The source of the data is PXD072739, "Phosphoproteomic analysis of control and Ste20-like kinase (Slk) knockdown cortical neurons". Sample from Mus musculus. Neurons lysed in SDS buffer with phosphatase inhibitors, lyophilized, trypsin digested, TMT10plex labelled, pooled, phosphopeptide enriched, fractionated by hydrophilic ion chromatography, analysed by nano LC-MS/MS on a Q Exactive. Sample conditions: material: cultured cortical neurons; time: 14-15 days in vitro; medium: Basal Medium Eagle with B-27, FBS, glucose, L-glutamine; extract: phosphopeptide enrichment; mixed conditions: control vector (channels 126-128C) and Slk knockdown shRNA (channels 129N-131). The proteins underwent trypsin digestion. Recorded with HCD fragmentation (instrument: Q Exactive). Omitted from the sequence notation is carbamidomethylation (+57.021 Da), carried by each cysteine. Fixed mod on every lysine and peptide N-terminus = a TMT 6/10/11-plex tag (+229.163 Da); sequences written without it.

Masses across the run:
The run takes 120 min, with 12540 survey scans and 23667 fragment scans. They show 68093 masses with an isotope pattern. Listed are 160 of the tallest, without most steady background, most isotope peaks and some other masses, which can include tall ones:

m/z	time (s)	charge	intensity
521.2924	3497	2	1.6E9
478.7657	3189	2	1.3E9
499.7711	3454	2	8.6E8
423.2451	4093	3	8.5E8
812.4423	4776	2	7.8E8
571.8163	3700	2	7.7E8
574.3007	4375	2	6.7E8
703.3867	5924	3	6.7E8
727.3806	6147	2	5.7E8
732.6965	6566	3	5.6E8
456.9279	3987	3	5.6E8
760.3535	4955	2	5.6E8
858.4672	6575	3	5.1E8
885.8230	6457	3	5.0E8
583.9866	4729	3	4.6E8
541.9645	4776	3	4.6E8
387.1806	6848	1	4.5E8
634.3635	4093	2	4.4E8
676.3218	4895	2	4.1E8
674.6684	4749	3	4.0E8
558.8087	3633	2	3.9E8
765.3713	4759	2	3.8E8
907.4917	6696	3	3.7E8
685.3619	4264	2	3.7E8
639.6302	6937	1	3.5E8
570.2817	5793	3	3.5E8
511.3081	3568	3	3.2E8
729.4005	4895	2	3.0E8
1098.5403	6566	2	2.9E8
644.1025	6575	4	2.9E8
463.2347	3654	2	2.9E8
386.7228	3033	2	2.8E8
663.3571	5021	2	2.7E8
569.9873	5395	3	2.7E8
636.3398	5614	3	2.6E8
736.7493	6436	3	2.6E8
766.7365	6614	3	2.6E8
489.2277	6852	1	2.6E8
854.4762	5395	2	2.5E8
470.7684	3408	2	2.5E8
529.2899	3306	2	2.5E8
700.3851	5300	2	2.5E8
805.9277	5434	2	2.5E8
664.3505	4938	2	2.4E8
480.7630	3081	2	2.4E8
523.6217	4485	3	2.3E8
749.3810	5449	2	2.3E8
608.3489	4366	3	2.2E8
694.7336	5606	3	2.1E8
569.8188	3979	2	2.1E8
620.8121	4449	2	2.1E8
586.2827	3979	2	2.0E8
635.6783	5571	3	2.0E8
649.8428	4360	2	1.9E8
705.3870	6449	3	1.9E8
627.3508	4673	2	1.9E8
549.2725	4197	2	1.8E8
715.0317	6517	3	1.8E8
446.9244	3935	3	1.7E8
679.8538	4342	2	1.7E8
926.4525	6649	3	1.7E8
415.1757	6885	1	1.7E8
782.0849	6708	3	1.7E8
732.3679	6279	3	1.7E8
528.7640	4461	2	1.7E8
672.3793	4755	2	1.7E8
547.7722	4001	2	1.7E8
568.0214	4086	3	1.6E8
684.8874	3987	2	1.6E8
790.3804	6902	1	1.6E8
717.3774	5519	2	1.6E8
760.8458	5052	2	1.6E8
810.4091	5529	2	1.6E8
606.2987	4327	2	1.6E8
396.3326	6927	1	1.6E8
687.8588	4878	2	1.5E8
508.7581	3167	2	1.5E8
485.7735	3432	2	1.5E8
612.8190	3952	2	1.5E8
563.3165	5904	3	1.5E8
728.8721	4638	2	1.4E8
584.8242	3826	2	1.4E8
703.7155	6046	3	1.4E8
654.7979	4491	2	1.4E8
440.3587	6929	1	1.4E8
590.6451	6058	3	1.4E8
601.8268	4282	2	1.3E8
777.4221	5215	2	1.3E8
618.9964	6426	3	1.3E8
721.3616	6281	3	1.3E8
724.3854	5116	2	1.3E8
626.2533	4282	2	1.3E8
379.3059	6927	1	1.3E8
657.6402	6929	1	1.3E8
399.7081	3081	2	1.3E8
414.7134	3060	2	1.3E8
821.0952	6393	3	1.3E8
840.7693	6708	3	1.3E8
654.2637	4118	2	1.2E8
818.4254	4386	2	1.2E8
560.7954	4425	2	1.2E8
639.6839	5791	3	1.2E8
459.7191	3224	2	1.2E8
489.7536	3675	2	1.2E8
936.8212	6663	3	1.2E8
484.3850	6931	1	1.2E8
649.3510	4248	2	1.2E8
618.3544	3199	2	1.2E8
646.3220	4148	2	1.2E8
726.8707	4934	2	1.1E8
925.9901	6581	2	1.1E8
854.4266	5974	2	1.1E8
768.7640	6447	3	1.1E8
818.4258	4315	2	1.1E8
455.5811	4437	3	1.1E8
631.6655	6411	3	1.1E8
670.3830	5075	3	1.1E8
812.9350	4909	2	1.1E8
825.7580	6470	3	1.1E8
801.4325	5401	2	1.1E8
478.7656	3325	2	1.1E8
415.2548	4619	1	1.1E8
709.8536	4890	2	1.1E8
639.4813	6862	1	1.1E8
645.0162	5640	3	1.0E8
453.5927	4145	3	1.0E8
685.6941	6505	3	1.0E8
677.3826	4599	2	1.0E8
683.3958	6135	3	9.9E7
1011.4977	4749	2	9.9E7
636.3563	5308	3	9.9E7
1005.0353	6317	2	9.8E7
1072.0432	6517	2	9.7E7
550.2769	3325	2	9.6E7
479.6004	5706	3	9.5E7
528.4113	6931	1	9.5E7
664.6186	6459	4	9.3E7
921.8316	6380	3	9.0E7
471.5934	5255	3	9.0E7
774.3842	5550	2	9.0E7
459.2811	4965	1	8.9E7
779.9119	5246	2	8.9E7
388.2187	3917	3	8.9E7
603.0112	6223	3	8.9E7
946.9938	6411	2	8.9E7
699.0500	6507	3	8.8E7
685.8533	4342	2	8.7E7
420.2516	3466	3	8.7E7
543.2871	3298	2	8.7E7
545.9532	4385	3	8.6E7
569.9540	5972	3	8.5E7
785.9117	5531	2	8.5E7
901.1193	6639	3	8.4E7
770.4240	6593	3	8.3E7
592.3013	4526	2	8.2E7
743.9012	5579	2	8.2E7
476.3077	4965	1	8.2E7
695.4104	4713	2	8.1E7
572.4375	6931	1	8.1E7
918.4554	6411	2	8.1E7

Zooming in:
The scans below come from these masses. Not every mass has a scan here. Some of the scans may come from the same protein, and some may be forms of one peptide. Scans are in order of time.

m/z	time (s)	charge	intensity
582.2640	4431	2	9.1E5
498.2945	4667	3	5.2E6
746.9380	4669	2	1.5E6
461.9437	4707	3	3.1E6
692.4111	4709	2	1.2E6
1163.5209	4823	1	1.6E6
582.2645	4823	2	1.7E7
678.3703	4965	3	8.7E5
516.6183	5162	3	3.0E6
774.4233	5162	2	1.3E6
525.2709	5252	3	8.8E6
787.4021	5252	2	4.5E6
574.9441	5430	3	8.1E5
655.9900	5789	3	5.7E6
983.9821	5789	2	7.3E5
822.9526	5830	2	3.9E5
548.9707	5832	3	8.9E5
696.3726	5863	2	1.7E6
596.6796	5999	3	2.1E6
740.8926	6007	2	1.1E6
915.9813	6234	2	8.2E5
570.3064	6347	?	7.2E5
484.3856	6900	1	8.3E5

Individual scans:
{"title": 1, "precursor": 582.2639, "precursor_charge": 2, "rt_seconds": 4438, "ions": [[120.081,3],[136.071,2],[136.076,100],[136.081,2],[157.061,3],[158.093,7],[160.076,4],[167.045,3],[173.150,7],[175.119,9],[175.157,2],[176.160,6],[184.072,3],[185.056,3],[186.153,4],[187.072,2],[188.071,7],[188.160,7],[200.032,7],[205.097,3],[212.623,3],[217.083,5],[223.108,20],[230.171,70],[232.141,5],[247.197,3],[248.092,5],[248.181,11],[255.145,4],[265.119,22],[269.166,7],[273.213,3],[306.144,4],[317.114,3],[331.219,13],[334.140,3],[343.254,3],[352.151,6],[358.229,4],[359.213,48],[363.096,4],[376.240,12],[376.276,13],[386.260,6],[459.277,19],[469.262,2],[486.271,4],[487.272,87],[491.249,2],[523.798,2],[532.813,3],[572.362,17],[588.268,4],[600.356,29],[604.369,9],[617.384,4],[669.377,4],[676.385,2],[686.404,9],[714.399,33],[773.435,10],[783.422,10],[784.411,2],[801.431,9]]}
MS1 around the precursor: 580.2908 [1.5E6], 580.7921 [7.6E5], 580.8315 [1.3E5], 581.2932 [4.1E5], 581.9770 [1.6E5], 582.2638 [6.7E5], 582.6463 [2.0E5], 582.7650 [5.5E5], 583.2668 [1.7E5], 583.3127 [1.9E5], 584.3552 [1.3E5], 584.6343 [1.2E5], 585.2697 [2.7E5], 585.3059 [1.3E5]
Annotation: 200.032 -> y1, 363.096 -> y2, 359.213 -> b1, 487.272 -> b2, 600.356 -> b3, 714.399 -> b4, 801.431 -> b5, 265.119 -> y2-H3PO4, 352.151 -> y3-H3PO4, 469.262 -> b2-H2O, 783.422 -> b5-H2O, 784.411 -> b5-NH3, 331.219 -> a1, 459.277 -> a2, 572.362 -> a3, 686.404 -> a4, 773.435 -> a5, 136.076 -> immonium Y, 230.171 -> whole tag
ID: EQLNSYT(ph) (0.99)
Protein: Neuronal membrane glycoprotein M6-b (Gpm6b, P35803)

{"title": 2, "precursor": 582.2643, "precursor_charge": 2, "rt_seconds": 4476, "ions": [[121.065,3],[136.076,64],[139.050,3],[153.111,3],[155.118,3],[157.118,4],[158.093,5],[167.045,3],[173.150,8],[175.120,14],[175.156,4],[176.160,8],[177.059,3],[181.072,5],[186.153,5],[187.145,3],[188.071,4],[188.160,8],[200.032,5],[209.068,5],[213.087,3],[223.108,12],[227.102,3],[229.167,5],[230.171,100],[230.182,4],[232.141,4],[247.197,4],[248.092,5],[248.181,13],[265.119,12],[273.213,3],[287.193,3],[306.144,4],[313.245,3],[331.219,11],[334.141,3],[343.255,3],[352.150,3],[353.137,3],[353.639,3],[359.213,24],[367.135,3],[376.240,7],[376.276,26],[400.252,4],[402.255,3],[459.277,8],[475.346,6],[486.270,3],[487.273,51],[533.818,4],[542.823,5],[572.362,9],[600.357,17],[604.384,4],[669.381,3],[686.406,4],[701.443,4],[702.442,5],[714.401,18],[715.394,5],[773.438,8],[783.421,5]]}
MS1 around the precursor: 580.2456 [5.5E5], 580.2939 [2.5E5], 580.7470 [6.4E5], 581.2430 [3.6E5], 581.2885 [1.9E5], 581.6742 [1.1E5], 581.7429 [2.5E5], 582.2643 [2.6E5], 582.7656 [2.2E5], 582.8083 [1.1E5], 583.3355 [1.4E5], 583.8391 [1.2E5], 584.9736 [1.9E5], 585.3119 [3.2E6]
Same precursor as scan 1. Recurring here: scan 1's b1, b2, b3, b4 and y1.
Annotation: 200.032 -> y1, 359.213 -> b1, 487.273 -> b2, 600.357 -> b3, 714.401 -> b4, 265.119 -> y2-H3PO4, 352.150 -> y3-H3PO4, 783.421 -> b5-H2O, 331.219 -> a1, 459.277 -> a2, 572.362 -> a3, 686.406 -> a4, 136.076 -> immonium Y, 230.171 -> whole tag
ID: EQLNSYT(ph) (0.90); or EQLNS(ph)YT (0.10)
These differ only in where the modification sits.
Protein: Neuronal membrane glycoprotein M6-b (Gpm6b, P35803)

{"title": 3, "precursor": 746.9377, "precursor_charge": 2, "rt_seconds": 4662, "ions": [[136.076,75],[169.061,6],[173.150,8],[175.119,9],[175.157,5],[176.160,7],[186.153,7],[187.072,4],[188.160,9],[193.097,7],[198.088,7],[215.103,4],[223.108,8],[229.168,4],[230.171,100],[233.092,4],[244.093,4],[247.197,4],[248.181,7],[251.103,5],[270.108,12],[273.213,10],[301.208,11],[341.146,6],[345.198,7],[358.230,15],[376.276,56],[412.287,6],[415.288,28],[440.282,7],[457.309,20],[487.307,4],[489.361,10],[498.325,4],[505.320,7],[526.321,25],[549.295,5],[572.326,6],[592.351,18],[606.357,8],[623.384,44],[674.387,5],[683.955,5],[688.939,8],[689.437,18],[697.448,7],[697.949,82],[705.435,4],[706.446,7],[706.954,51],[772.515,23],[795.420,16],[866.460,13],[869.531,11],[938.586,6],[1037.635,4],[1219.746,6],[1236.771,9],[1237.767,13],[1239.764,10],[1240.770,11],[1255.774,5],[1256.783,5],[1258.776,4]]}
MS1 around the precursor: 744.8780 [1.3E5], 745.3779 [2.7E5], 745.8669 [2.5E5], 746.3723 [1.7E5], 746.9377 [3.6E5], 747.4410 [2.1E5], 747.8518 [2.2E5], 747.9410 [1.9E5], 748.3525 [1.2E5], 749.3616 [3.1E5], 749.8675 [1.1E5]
Annotation: 376.276 -> y1, 489.361 -> y2, 772.515 -> y5, 301.208 -> b1, 457.309 -> b2, 938.586 -> y7-H3PO4, 440.282 -> b2-NH3, 623.384 -> b4-H3PO4, 273.213 -> a1, 697.949 -> prec-H3PO4++, 230.171 -> whole tag
ID: ARPS(ph)PSVIK (0.99)
Protein: Heterochromatin protein 1-binding protein 3 (Hp1bp3, Q3TEA8)

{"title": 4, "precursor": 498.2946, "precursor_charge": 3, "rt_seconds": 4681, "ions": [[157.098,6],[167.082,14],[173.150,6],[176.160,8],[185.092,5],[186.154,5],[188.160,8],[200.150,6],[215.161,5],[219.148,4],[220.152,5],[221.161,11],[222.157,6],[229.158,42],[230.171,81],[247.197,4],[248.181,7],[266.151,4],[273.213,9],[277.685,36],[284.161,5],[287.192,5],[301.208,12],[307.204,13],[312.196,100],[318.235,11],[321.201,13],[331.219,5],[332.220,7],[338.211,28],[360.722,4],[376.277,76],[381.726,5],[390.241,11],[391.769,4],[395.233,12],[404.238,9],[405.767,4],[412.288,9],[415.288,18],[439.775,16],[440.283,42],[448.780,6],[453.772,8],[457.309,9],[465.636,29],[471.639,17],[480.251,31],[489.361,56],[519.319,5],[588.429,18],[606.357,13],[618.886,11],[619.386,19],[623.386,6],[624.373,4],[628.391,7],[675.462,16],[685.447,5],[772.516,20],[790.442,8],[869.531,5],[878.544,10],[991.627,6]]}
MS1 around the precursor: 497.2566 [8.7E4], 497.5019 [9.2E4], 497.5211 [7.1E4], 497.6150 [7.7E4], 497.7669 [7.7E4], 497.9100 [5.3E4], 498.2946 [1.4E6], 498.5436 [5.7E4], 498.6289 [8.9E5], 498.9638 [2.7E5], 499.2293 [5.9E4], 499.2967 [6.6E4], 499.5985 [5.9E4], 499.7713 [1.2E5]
Same neutral mass as scan 3, in a different charge state and at about the same time. Shared peaks include that scan's b1, b2, y1, y2 and y5.
Annotation: 376.277 -> y1, 489.361 -> y2, 588.429 -> y3, 675.462 -> y4, 772.516 -> y5, 301.208 -> b1, 457.309 -> b2, 229.158 -> b2++, 277.685 -> b3++, 440.283 -> b2-NH3, 220.152 -> b2-H2O++, 623.386 -> b4-H3PO4, 312.196 -> b4-H3PO4++, 360.722 -> b5-H3PO4++, 404.238 -> b6-H3PO4++, 453.772 -> b7-H3PO4++, 273.213 -> a1, 465.636 -> prec-H3PO4+++, 157.098 -> int(PS-CO), 167.082 -> int(PS-H2O), 185.092 -> int(PS), 266.151 -> int(PSV-H2O), 284.161 -> int(PSV), 230.171 -> whole tag
ID: ARPS(ph)PSVIK (0.99)
Protein: Heterochromatin protein 1-binding protein 3 (Hp1bp3, Q3TEA8)

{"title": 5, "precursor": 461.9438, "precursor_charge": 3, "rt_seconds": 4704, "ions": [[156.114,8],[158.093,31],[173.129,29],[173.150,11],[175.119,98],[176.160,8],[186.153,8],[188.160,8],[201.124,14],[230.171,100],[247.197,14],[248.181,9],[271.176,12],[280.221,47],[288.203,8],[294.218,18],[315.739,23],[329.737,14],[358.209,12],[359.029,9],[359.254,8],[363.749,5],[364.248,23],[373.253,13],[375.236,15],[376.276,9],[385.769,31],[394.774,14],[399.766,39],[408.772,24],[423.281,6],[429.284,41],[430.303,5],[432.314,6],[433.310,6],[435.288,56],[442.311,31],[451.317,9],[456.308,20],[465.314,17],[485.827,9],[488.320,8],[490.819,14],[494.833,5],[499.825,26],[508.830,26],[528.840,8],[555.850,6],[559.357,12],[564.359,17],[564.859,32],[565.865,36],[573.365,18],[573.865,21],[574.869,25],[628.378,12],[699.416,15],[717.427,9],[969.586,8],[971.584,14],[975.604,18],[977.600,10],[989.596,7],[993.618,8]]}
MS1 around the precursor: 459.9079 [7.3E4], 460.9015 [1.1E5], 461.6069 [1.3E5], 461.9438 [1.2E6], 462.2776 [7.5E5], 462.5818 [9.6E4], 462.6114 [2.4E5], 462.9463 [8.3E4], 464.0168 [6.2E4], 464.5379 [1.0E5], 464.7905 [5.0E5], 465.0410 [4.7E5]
Annotation: 175.119 -> y1, 288.203 -> y2, 375.236 -> y3, 488.320 -> y4, 559.357 -> y5, 294.218 -> b1++, 329.737 -> b2++, 158.093 -> y1-NH3, 271.176 -> y2-NH3, 358.209 -> y3-NH3, 628.378 -> y6-H3PO4, 699.416 -> y7-H3PO4, 364.248 -> b3-H3PO4++, 399.766 -> b4-H3PO4++, 456.308 -> b5-H3PO4++, 499.825 -> b6-H3PO4++, 429.284 -> prec-H3PO4+++, 230.171 -> whole tag
ID: KAS(ph)AISIR (0.99)
Protein: PEST proteolytic signal-containing nuclear protein (Pcnp, Q6P8I4)

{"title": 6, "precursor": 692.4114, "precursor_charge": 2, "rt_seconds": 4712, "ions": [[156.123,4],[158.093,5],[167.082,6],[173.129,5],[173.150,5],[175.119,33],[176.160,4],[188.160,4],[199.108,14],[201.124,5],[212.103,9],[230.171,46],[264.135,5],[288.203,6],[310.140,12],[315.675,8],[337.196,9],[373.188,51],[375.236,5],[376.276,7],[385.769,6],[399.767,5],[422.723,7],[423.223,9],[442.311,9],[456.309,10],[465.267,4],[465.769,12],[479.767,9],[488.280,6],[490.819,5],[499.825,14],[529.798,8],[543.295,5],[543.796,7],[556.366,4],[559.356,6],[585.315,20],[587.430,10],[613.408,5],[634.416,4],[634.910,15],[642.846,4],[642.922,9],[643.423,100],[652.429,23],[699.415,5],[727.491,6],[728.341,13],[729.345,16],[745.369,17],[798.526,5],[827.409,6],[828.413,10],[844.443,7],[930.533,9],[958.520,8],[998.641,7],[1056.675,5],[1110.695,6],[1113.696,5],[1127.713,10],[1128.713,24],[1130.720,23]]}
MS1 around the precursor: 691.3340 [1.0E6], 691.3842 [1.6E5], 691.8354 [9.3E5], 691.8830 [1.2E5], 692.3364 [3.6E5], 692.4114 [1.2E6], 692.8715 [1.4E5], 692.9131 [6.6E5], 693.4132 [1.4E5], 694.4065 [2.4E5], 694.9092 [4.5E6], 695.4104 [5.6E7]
Same neutral mass as scan 5, in a different charge state and at about the same time. Recurring here: that scan's y1, y2, y3 and y5.
Annotation: 175.119 -> y1, 288.203 -> y2, 375.236 -> y3, 559.356 -> y5, 587.430 -> b1, 158.093 -> y1-NH3, 699.415 -> y7-H3PO4, 727.491 -> b3-H3PO4, 798.526 -> b4-H3PO4, 399.767 -> b4-H3PO4++, 456.309 -> b5-H3PO4++, 998.641 -> b6-H3PO4, 499.825 -> b6-H3PO4++, 556.366 -> b7-H3PO4++, 643.423 -> prec-H3PO4++, 230.171 -> whole tag
ID: KAS(ph)AISIR (0.99)
Protein: PEST proteolytic signal-containing nuclear protein (Pcnp, Q6P8I4)

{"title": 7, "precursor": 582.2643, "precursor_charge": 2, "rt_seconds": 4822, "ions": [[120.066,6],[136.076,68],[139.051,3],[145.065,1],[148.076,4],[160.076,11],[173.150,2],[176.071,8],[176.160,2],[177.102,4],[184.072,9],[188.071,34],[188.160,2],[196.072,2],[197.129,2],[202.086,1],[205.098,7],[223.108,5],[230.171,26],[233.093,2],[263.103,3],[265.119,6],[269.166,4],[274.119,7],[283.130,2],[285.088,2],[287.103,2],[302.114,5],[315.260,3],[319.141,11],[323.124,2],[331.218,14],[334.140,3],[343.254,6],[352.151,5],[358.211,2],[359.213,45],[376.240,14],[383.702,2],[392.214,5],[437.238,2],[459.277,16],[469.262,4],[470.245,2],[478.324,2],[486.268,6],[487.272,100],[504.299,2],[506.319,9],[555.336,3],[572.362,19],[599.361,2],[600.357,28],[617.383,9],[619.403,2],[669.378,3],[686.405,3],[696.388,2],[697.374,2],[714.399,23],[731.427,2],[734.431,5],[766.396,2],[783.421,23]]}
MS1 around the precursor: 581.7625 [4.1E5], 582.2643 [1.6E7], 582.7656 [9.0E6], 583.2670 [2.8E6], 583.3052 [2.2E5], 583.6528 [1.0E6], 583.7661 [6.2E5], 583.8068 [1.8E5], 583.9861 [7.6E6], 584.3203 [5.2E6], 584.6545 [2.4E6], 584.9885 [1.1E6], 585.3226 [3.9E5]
The same precursor as scan 2, but 6 min later. A modification may sit on another residue here, which would move the fragments between the two sites. The peaks in common include scan 2's b1, b2, b3 and b4.
Annotation: 120.066 -> y1, 283.130 -> y2, 359.213 -> b1, 487.272 -> b2, 600.357 -> b3, 714.399 -> b4, 265.119 -> y2-H2O, 352.151 -> y3-H3PO4, 469.262 -> b2-H2O, 470.245 -> b2-NH3, 696.388 -> b4-H2O, 697.374 -> b4-NH3, 783.421 -> b5-H3PO4, 331.218 -> a1, 459.277 -> a2, 572.362 -> a3, 686.405 -> a4, 136.076 -> immonium Y, 230.171 -> whole tag
ID: EQLNS(ph)YT (0.98)
Protein: Neuronal membrane glycoprotein M6-b (Gpm6b, P35803)

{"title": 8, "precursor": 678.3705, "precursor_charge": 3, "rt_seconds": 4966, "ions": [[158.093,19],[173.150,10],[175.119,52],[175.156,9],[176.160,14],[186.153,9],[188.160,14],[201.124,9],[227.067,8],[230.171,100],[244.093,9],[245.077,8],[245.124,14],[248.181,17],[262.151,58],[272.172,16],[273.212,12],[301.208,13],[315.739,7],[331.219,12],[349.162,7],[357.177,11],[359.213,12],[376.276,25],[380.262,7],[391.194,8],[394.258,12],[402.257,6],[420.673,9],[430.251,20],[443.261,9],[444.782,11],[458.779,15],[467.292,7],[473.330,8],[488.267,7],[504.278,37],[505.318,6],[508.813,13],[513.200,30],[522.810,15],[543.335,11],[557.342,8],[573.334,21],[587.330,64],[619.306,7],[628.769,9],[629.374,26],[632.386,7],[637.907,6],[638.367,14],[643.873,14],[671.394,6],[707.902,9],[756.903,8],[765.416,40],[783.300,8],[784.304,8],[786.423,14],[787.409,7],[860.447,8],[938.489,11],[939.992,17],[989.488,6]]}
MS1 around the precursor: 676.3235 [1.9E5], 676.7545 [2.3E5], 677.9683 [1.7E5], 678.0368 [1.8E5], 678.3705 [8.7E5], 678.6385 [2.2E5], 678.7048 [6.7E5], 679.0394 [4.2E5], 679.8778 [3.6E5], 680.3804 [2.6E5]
Annotation: 175.119 -> y1, 262.151 -> y2, 391.194 -> y3, 504.278 -> y4, 619.306 -> y5, 860.447 -> y7, 989.488 -> y8, 301.208 -> b1, 394.258 -> b3++, 458.779 -> b4++, 522.810 -> b5++, 587.330 -> b6++, 643.873 -> b7++, 707.902 -> b8++, 765.416 -> b9++, 158.093 -> y1-NH3, 245.124 -> y2-NH3, 756.903 -> b9-NH3++, 273.212 -> a1, 244.093 -> int(QD), 357.177 -> int(LQD), 230.171 -> whole tag
ID: AKEEQELQDIQ(deam)SR (0.98)
Protein: Neuronal membrane glycoprotein M6-b (Gpm6b, P35803)

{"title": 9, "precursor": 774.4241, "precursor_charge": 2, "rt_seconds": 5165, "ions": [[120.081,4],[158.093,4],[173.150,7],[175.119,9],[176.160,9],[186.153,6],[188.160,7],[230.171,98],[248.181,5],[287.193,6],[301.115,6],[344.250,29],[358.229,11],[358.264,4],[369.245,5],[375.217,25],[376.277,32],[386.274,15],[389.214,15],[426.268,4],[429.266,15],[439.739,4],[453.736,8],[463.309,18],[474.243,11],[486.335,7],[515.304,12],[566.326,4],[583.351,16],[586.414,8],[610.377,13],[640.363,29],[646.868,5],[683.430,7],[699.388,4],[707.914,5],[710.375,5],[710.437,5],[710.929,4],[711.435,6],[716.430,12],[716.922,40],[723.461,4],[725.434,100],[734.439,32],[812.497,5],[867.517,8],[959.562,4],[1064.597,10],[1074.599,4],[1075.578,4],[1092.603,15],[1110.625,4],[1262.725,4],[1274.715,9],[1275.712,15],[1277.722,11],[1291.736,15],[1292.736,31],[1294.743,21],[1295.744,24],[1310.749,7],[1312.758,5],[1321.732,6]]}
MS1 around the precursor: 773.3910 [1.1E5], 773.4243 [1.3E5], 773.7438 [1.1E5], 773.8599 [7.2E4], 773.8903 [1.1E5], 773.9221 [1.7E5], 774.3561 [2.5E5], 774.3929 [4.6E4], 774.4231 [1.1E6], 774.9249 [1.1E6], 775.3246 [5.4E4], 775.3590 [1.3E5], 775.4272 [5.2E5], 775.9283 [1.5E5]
Annotation: 376.277 -> y1, 463.309 -> y2, 610.377 -> y3, 723.461 -> y4, 867.517 -> y6, 386.274 -> b1, 358.264 -> y1-H2O, 1064.597 -> y9-H3PO4, 426.268 -> b2-NH3, 583.351 -> b4-H3PO4, 1074.599 -> b9-H3PO4, 486.335 -> a3, 725.434 -> prec-H3PO4++, 120.081 -> immonium F, 230.171 -> whole tag
ID: RGAS(ph)GSIFSK (0.98)
Protein: Serine/threonine-protein kinase MARK2 (Mark2, Q05512)

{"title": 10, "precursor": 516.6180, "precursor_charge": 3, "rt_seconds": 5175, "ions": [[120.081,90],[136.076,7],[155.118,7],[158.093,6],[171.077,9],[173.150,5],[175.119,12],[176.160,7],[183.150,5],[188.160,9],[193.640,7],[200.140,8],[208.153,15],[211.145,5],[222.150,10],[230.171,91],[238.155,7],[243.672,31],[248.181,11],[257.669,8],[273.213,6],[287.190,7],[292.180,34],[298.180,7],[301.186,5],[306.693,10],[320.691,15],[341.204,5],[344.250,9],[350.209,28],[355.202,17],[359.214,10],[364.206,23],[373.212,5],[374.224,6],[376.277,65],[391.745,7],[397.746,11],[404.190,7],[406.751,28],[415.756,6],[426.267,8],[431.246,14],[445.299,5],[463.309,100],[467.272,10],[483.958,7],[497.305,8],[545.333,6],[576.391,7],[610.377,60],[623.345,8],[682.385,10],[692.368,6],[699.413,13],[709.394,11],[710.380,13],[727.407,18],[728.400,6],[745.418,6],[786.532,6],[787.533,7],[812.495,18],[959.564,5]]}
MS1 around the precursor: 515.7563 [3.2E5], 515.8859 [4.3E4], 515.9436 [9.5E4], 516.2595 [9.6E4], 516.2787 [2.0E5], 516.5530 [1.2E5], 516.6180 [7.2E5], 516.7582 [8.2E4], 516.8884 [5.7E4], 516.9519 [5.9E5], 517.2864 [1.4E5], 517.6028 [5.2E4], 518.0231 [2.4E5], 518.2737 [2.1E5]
The same neutral mass as scan 9, at another charge and at about the same time. Shared peaks include scan 9's y1, y2 and y3.
Annotation: 376.277 -> y1, 463.309 -> y2, 610.377 -> y3, 193.640 -> b1++, 222.150 -> b2++, 257.669 -> b3++, 445.299 -> y2-H2O, 426.267 -> b2-NH3, 497.305 -> b3-NH3, 292.180 -> b4-H3PO4++, 320.691 -> b5-H3PO4++, 727.407 -> b6-H3PO4, 364.206 -> b6-H3PO4++, 404.190 -> b6-H2O++, 483.958 -> prec-H3PO4+++, 120.081 -> immonium F, 230.171 -> whole tag
ID: RGAS(ph)GSIFSK (0.95)
Protein: Serine/threonine-protein kinase MARK2 (Mark2, Q05512)

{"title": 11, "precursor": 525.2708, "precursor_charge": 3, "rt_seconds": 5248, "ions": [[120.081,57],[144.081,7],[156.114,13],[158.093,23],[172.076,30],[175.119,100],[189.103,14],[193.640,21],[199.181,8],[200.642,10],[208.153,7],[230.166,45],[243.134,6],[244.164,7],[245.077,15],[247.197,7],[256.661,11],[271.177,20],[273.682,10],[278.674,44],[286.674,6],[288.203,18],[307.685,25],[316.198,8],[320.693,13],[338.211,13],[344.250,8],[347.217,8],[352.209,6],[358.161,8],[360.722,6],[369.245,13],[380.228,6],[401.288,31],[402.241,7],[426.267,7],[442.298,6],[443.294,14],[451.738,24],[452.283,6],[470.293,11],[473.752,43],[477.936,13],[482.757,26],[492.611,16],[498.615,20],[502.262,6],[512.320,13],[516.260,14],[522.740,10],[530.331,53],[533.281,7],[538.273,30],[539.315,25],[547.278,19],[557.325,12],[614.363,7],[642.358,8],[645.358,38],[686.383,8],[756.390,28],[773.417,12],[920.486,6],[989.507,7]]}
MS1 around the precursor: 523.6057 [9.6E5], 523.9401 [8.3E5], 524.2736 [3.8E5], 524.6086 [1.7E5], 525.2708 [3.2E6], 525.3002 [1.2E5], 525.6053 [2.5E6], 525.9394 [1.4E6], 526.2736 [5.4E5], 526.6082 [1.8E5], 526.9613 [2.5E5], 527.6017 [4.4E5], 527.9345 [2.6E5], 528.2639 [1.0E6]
Annotation: 175.119 -> y1, 288.203 -> y2, 401.288 -> y3, 530.331 -> y4, 645.358 -> y5, 773.417 -> y6, 920.486 -> y7, 193.640 -> b1++, 244.164 -> b2++, 522.740 -> b6++, 158.093 -> y1-NH3, 271.177 -> y2-NH3, 512.320 -> y4-H2O, 256.661 -> y4-H2O++, 756.390 -> y6-NH3, 451.738 -> y7-H2O++, 989.507 -> y8-H3PO4, 470.293 -> b2-NH3, 278.674 -> b3-H3PO4++, 352.209 -> b4-H3PO4++, 473.752 -> b6-H3PO4++, 538.273 -> b7-H3PO4++, 492.611 -> prec-H3PO4+++, 243.134 -> int(EL), 245.077 -> int(DE), 358.161 -> int(DEL), 120.081 -> immonium F
ID: RTS(ph)FQDELIR (0.98)
Protein: Microtubule-associated protein 9 (Map9, Q3TRR0)

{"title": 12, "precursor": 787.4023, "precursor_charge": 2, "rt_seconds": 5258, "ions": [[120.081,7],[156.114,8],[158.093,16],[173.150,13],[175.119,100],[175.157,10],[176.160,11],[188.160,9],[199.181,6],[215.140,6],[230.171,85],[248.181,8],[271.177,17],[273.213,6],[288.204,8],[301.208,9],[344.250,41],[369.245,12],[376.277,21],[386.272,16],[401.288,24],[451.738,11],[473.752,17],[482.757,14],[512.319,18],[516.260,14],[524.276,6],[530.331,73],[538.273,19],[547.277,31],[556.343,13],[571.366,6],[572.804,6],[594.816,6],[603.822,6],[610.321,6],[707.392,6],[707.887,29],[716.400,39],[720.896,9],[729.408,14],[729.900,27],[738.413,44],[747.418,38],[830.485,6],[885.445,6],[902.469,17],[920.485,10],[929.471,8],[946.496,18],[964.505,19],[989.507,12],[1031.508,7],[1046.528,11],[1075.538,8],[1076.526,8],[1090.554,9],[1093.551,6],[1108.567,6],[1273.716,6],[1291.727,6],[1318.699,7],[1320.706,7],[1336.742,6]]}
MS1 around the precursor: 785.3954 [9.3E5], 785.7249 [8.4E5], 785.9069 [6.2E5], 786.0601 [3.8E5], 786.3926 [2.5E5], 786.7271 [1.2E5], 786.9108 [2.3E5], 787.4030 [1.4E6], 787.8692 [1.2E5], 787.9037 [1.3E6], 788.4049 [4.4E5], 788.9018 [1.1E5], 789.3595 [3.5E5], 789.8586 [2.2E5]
Same neutral mass as scan 11, in a different charge state and at about the same time. Shared peaks include that scan's y1, y2, y3, y4 and y7.
Annotation: 175.119 -> y1, 288.204 -> y2, 401.288 -> y3, 530.331 -> y4, 920.485 -> y7, 386.272 -> b1, 158.093 -> y1-NH3, 271.177 -> y2-NH3, 512.319 -> y4-H2O, 902.469 -> y7-H2O, 451.738 -> y7-H2O++, 989.507 -> y8-H3PO4, 1090.554 -> y9-H3PO4, 556.343 -> b3-H3PO4, 946.496 -> b6-H3PO4, 473.752 -> b6-H3PO4++, 1075.538 -> b7-H3PO4, 538.273 -> b7-H3PO4++, 594.816 -> b8-H3PO4++, 738.413 -> prec-H3PO4++, 120.081 -> immonium F, 230.171 -> whole tag
ID: RTS(ph)FQDELIR (0.95)
Protein: Microtubule-associated protein 9 (Map9, Q3TRR0)

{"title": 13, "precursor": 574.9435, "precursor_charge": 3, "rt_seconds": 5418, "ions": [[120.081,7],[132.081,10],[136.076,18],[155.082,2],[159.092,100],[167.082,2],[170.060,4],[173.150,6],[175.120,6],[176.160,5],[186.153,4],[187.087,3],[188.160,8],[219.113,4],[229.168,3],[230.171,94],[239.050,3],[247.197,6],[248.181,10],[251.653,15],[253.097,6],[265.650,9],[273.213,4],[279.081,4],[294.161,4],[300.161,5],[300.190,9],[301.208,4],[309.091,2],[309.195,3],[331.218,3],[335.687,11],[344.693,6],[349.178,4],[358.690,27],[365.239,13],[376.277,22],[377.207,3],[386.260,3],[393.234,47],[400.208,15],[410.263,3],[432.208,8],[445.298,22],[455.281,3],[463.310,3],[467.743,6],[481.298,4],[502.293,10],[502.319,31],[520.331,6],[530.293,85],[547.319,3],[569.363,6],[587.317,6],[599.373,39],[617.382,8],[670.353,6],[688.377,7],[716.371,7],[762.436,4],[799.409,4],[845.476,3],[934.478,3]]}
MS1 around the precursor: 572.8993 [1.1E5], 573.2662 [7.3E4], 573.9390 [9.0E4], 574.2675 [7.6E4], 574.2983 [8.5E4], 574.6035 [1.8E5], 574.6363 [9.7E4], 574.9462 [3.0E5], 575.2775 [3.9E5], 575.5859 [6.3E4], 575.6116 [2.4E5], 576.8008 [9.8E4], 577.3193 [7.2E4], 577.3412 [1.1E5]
Annotation: 376.277 -> y1, 349.178 -> y4++, 393.234 -> b1, 530.293 -> b2, 265.650 -> b2++, 716.371 -> b3, 358.690 -> b3++, 432.208 -> b4++, 445.298 -> y2-H3PO4, 502.319 -> y3-H3PO4, 599.373 -> y4-H3PO4, 300.190 -> y4-H3PO4++, 762.436 -> y5-H3PO4, 799.409 -> b4-CH4SO, 365.239 -> a1, 502.293 -> a2, 688.377 -> a3, 155.082 -> int(PG), 136.076 -> immonium Y, 159.092 -> immonium W, 230.171 -> whole tag
ID: YHWM(ox)YPGS(ph)K (0.98)
Protein: Neuronal membrane glycoprotein M6-b (Gpm6b, P35803)

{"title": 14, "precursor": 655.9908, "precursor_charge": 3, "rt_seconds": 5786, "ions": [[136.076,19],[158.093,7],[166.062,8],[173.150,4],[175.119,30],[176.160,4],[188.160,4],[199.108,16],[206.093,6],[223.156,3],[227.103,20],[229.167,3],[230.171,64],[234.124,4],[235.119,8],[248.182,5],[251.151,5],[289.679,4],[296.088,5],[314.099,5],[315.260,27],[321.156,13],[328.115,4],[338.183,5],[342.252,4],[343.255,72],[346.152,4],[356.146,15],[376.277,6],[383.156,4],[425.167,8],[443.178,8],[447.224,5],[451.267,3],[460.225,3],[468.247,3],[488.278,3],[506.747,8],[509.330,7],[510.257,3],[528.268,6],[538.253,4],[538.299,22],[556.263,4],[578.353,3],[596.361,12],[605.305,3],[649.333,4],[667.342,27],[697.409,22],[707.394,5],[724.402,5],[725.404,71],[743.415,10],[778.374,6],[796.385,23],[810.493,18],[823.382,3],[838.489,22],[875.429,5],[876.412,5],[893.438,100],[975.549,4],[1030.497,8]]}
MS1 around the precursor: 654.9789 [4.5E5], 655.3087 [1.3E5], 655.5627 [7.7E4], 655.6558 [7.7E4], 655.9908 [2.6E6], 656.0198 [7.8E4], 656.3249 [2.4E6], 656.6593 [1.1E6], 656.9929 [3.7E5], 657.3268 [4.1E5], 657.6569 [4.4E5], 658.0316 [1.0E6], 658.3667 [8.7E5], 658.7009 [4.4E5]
Annotation: 175.119 -> y1, 338.183 -> y2, 451.267 -> y3, 538.299 -> y4, 667.342 -> y5, 796.385 -> y6, 893.438 -> y7, 447.224 -> y7++, 1030.497 -> y8, 343.255 -> b1, 823.382 -> b5, 158.093 -> y1-NH3, 321.156 -> y2-NH3, 649.333 -> y5-H2O, 778.374 -> y6-H2O, 875.429 -> y7-H2O, 876.412 -> y7-NH3, 506.747 -> y8-H2O++, 509.330 -> b3-H3PO4, 596.361 -> b4-H3PO4, 725.404 -> b5-H3PO4, 838.489 -> b6-H3PO4, 975.549 -> b7-H3PO4, 488.278 -> b7-H3PO4++, 315.260 -> a1, 199.108 -> int(PE-CO), 223.156 -> int(IH-CO), 227.103 -> int(PE), 235.119 -> int(HP), 251.151 -> int(IH), 356.146 -> int(PEE), 443.178 -> int(PEES), 556.263 -> int(PEESL), 136.076 -> immonium Y, 230.171 -> whole tag
ID: LPS(ph)SEIHPEESLYR (0.60); or LPSS(ph)EIHPEESLYR (0.35)
These differ only in where the modification sits.
Protein: TBC1 domain family, member 16 (Tbc1d16, A2ABG4)

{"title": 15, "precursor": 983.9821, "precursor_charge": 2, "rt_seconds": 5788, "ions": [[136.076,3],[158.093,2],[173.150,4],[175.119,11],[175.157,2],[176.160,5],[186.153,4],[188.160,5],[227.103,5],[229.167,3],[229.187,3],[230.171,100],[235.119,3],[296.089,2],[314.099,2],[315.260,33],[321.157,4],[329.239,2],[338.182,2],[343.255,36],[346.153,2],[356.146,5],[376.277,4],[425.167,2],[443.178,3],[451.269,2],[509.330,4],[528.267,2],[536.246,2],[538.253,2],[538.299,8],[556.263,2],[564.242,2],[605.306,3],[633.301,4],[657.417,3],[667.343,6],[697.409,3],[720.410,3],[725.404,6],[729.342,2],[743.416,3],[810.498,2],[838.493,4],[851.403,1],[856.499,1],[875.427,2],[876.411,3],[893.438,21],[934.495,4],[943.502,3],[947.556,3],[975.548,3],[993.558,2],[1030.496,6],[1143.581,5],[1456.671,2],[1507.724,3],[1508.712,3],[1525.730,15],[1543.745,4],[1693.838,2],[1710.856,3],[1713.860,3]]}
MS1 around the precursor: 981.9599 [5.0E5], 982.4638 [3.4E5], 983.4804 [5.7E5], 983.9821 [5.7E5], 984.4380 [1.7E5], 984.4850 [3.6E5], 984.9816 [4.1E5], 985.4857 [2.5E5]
Annotation: 175.119 -> y1, 338.182 -> y2, 451.269 -> y3, 538.299 -> y4, 667.343 -> y5, 893.438 -> y7, 1030.496 -> y8, 1143.581 -> y9, 343.255 -> b1, 158.093 -> y1-NH3, 321.157 -> y2-NH3, 875.427 -> y7-H2O, 876.411 -> y7-NH3, 1525.730 -> y13-H3PO4, 509.330 -> b3-H3PO4, 725.404 -> b5-H3PO4, 838.493 -> b6-H3PO4, 975.548 -> b7-H3PO4, 315.260 -> a1, 934.495 -> prec-H3PO4++, 227.103 -> int(PE), 235.119 -> int(HP), 356.146 -> int(PEE), 443.178 -> int(PEES), 556.263 -> int(PEESL), 136.076 -> immonium Y, 230.171 -> whole tag
ID: LPS(ph)SEIHPEESLYR with an M+1 precursor (0.80); or LPSS(ph)EIHPEESLYR with an M+1 precursor (0.20)
These differ only in where the modification sits.
Protein: TBC1 domain family, member 16 (Tbc1d16, A2ABG4)

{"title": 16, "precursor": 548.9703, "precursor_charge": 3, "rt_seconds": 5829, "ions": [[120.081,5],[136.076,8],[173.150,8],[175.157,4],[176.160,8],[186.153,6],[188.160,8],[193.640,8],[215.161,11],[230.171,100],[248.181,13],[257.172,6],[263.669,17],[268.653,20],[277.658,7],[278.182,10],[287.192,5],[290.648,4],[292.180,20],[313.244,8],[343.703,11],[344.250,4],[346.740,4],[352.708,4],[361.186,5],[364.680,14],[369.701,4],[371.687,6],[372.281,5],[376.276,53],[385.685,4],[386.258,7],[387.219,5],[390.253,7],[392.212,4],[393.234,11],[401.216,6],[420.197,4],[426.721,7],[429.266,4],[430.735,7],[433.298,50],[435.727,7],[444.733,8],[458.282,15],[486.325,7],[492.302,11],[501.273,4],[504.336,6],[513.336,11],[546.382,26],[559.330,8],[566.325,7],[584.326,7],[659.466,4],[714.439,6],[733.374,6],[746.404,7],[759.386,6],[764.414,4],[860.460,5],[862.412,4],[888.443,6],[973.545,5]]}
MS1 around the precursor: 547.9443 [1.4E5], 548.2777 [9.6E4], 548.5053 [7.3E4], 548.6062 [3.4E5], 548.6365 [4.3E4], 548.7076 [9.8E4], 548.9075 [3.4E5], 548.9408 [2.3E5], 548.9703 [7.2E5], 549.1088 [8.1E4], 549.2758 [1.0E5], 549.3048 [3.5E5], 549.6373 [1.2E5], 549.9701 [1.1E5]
Annotation: 376.276 -> y1, 433.298 -> y2, 546.382 -> y3, 659.466 -> y4, 193.640 -> b1++, 263.669 -> b3-H3PO4++, 292.180 -> b4-H3PO4++, 401.216 -> b6-H3PO4++, 444.733 -> b7-H3PO4++, 501.273 -> b8-H3PO4++, 230.171 -> whole tag
ID: RAS(ph)GMSSLLGK (0.90)

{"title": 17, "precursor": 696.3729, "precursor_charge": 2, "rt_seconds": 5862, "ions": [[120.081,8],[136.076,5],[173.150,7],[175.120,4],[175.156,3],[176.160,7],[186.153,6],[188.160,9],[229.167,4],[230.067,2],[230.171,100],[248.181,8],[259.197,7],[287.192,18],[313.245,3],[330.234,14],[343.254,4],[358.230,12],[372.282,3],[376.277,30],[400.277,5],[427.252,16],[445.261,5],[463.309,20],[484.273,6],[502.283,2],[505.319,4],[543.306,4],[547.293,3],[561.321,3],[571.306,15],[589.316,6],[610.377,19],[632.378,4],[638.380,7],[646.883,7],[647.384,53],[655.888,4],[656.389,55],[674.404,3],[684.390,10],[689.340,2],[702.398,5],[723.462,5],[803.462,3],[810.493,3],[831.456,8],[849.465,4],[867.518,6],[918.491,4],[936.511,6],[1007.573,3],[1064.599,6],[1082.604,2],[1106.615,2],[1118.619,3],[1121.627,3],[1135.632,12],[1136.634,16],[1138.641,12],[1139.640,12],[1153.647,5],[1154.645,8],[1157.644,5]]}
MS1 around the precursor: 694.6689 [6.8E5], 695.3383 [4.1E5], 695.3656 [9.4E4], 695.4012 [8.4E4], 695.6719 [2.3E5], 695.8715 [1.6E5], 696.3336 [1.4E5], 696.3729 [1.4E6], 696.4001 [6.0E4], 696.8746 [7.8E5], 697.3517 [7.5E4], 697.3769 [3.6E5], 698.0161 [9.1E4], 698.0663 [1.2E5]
Compared with scan 10, this peptide measures about 156.10 Da lighter. Recurring here: that scan's y1, y2 and y3.
Annotation: 376.277 -> y1, 463.309 -> y2, 610.377 -> y3, 723.462 -> y4, 810.493 -> y5, 867.518 -> y6, 287.192 -> b1, 358.230 -> b2, 1007.573 -> y8-H3PO4, 427.252 -> b3-H3PO4, 484.273 -> b4-H3PO4, 571.306 -> b5-H3PO4, 684.390 -> b6-H3PO4, 831.456 -> b7-H3PO4, 918.491 -> b8-H3PO4, 259.197 -> a1, 330.234 -> a2, 647.384 -> prec-H3PO4++, 120.081 -> immonium F, 230.171 -> whole tag
ID: GAS(ph)GSIFSK (0.80); or GASGS(ph)IFSK (0.20)
These differ only in where the modification sits.
Protein: Serine/threonine-protein kinase MARK2 (Mark2, Q05512)

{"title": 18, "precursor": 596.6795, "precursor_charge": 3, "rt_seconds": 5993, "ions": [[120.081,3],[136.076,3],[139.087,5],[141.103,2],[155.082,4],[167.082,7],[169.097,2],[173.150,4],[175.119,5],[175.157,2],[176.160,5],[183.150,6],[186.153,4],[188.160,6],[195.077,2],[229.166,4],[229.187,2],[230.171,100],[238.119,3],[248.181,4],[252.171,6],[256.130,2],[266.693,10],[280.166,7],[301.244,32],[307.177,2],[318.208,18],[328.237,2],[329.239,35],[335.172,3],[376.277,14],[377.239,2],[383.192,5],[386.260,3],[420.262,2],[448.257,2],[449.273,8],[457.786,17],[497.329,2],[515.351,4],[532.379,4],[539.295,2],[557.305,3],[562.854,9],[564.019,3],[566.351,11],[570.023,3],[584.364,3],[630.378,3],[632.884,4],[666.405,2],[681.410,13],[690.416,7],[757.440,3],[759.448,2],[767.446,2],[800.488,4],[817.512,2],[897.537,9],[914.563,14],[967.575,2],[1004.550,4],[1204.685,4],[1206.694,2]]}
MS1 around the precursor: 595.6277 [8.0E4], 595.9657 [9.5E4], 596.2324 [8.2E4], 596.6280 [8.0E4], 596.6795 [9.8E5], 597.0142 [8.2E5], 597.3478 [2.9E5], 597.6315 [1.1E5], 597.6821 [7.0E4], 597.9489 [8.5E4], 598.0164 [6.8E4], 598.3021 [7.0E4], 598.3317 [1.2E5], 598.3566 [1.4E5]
Annotation: 376.277 -> y1, 532.379 -> y2, 266.693 -> y2++, 817.512 -> y5, 914.563 -> y6, 457.786 -> y6++, 562.854 -> y8++, 329.239 -> b1, 497.329 -> b3, 515.351 -> y2-NH3, 630.378 -> y3-NH3, 800.488 -> y5-NH3, 897.537 -> y6-NH3, 449.273 -> y6-NH3++, 632.884 -> y10-H3PO4++, 681.410 -> y11-H3PO4++, 566.351 -> b4-H3PO4, 301.244 -> a1, 564.019 -> prec-H3PO4+++, 141.103 -> int(PA-CO), 155.082 -> int(PG), 169.097 -> int(PA), 383.192 -> int(PGLD), 539.295 -> int(PGLDR), 230.171 -> whole tag
ID: VPAS(ph)PLPGLDRK (0.99)
Protein: Serine/threonine-protein kinase MARK2 (Mark2, Q05512)

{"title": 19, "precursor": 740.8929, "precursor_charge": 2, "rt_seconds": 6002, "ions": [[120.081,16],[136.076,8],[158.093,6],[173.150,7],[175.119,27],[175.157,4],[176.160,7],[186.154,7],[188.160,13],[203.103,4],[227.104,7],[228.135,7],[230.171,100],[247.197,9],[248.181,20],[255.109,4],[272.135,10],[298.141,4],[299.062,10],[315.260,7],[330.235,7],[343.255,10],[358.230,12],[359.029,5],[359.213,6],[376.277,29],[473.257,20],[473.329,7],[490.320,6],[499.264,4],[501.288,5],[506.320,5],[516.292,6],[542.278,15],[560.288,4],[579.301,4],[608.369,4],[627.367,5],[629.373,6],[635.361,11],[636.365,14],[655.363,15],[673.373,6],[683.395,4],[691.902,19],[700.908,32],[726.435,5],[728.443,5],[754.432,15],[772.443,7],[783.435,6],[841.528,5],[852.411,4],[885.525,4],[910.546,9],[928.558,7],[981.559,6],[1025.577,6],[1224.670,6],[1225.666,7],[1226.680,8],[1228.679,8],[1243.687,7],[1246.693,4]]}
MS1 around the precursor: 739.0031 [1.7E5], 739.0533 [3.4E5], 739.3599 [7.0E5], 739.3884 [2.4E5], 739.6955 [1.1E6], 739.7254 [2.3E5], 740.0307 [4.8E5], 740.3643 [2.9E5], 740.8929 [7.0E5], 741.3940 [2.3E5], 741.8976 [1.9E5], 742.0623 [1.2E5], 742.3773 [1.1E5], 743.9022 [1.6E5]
Annotation: 175.119 -> y1, 516.292 -> y4, 629.373 -> y5, 728.443 -> y6, 841.528 -> y7, 358.230 -> b1, 473.257 -> b2, 852.411 -> b5, 158.093 -> y1-NH3, 272.135 -> y2-NH3, 499.264 -> y4-NH3, 910.546 -> y8-H3PO4, 1025.577 -> y9-H3PO4, 542.278 -> b3-H3PO4, 655.363 -> b4-H3PO4, 754.432 -> b5-H3PO4, 981.559 -> b7-H3PO4, 330.235 -> a1, 691.902 -> prec-H3PO4++, 230.171 -> whole tag
ID: QDS(ph)LVINLNR (0.99)
Protein: FACT complex subunit SPT16 (Supt16h, Q920B9)

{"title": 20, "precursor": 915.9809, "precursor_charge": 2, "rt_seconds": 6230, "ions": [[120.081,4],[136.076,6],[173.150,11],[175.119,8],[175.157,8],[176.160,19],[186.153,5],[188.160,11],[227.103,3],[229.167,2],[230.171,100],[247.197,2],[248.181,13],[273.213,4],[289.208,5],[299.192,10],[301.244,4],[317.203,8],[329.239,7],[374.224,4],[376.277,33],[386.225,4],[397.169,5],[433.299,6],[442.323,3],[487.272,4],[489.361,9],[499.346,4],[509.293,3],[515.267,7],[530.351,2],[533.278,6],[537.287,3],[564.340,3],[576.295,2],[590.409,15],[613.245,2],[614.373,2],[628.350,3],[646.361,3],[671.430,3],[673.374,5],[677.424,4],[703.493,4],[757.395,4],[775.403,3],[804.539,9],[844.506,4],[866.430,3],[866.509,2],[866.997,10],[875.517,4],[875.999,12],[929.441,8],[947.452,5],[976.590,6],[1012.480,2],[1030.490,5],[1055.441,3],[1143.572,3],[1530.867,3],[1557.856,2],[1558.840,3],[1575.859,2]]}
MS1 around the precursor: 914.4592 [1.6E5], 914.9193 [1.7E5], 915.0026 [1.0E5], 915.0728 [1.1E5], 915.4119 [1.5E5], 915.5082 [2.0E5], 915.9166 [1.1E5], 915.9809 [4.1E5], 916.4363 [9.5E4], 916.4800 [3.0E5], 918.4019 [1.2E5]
Annotation: 376.277 -> y1, 489.361 -> y2, 590.409 -> y3, 703.493 -> y4, 804.539 -> y5, 976.590 -> y7, 397.169 -> b1, 613.245 -> b3, 386.225 -> b2-H3PO4, 515.267 -> b3-H3PO4, 628.350 -> b4-H3PO4, 757.395 -> b5-H3PO4, 929.441 -> b7-H3PO4, 1030.490 -> b8-H3PO4, 1143.572 -> b9-H3PO4, 866.997 -> prec-H3PO4++, 230.171 -> whole tag
ID: S(ph)SELEGDTITLK (0.85); or SS(ph)ELEGDTITLK (0.15)
These differ only in where the modification sits.
Protein: Serine/threonine-protein kinase MARK2 (Mark2, Q05512)

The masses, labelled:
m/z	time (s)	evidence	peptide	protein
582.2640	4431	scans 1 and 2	EQLNSYT(ph)	Gpm6b
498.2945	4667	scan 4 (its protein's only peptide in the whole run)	ARPS(ph)PSVIK	Hp1bp3 (rests on one peptide)
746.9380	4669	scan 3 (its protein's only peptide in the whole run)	ARPS(ph)PSVIK	Hp1bp3 (rests on one peptide)
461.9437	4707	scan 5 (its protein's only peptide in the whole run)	KAS(ph)AISIR	Pcnp (rests on one peptide)
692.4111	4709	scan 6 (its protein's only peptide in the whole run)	KAS(ph)AISIR	Pcnp (rests on one peptide)
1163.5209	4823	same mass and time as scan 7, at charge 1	EQLNS(ph)YT	Gpm6b
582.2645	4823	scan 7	EQLNS(ph)YT	Gpm6b
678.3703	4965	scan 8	AKEEQELQDIQ(deam)SR	Gpm6b
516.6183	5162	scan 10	RGAS(ph)GSIFSK	Mark2
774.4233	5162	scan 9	RGAS(ph)GSIFSK	Mark2
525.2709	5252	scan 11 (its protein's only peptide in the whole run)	RTS(ph)FQDELIR	Map9 (rests on one peptide)
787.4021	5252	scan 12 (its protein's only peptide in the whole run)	RTS(ph)FQDELIR	Map9 (rests on one peptide)
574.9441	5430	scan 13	YHWM(ox)YPGS(ph)K	Gpm6b
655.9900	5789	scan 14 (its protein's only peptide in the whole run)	LPS(ph)SEIHPEESLYR (site uncertain)	Tbc1d16 (rests on one peptide)
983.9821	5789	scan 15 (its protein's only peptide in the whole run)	LPS(ph)SEIHPEESLYR with an M+1 precursor (site uncertain)	Tbc1d16 (rests on one peptide)
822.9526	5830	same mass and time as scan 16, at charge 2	RAS(ph)GMSSLLGK	-
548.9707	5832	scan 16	RAS(ph)GMSSLLGK	-
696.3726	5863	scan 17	GAS(ph)GSIFSK (site uncertain)	Mark2
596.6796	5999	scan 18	VPAS(ph)PLPGLDRK	Mark2
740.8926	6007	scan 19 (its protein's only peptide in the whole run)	QDS(ph)LVINLNR	Supt16h (rests on one peptide)
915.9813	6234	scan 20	S(ph)SELEGDTITLK (site uncertain)	Mark2
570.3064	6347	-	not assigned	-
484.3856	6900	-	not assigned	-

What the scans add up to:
- Scans 1, 2, 7, 8 and 13: 3 peptides of Neuronal membrane glycoprotein M6-b (Gpm6b, P35803). These scans cover residues 32-40, 307-319 and 322-328 of its 328 residues.
- Scans 9, 10, 17, 18 and 20: 4 peptides of Serine/threonine-protein kinase MARK2 (Mark2, Q05512). These scans cover residues 365-376, 450-461 and 625-634 of its 776 residues.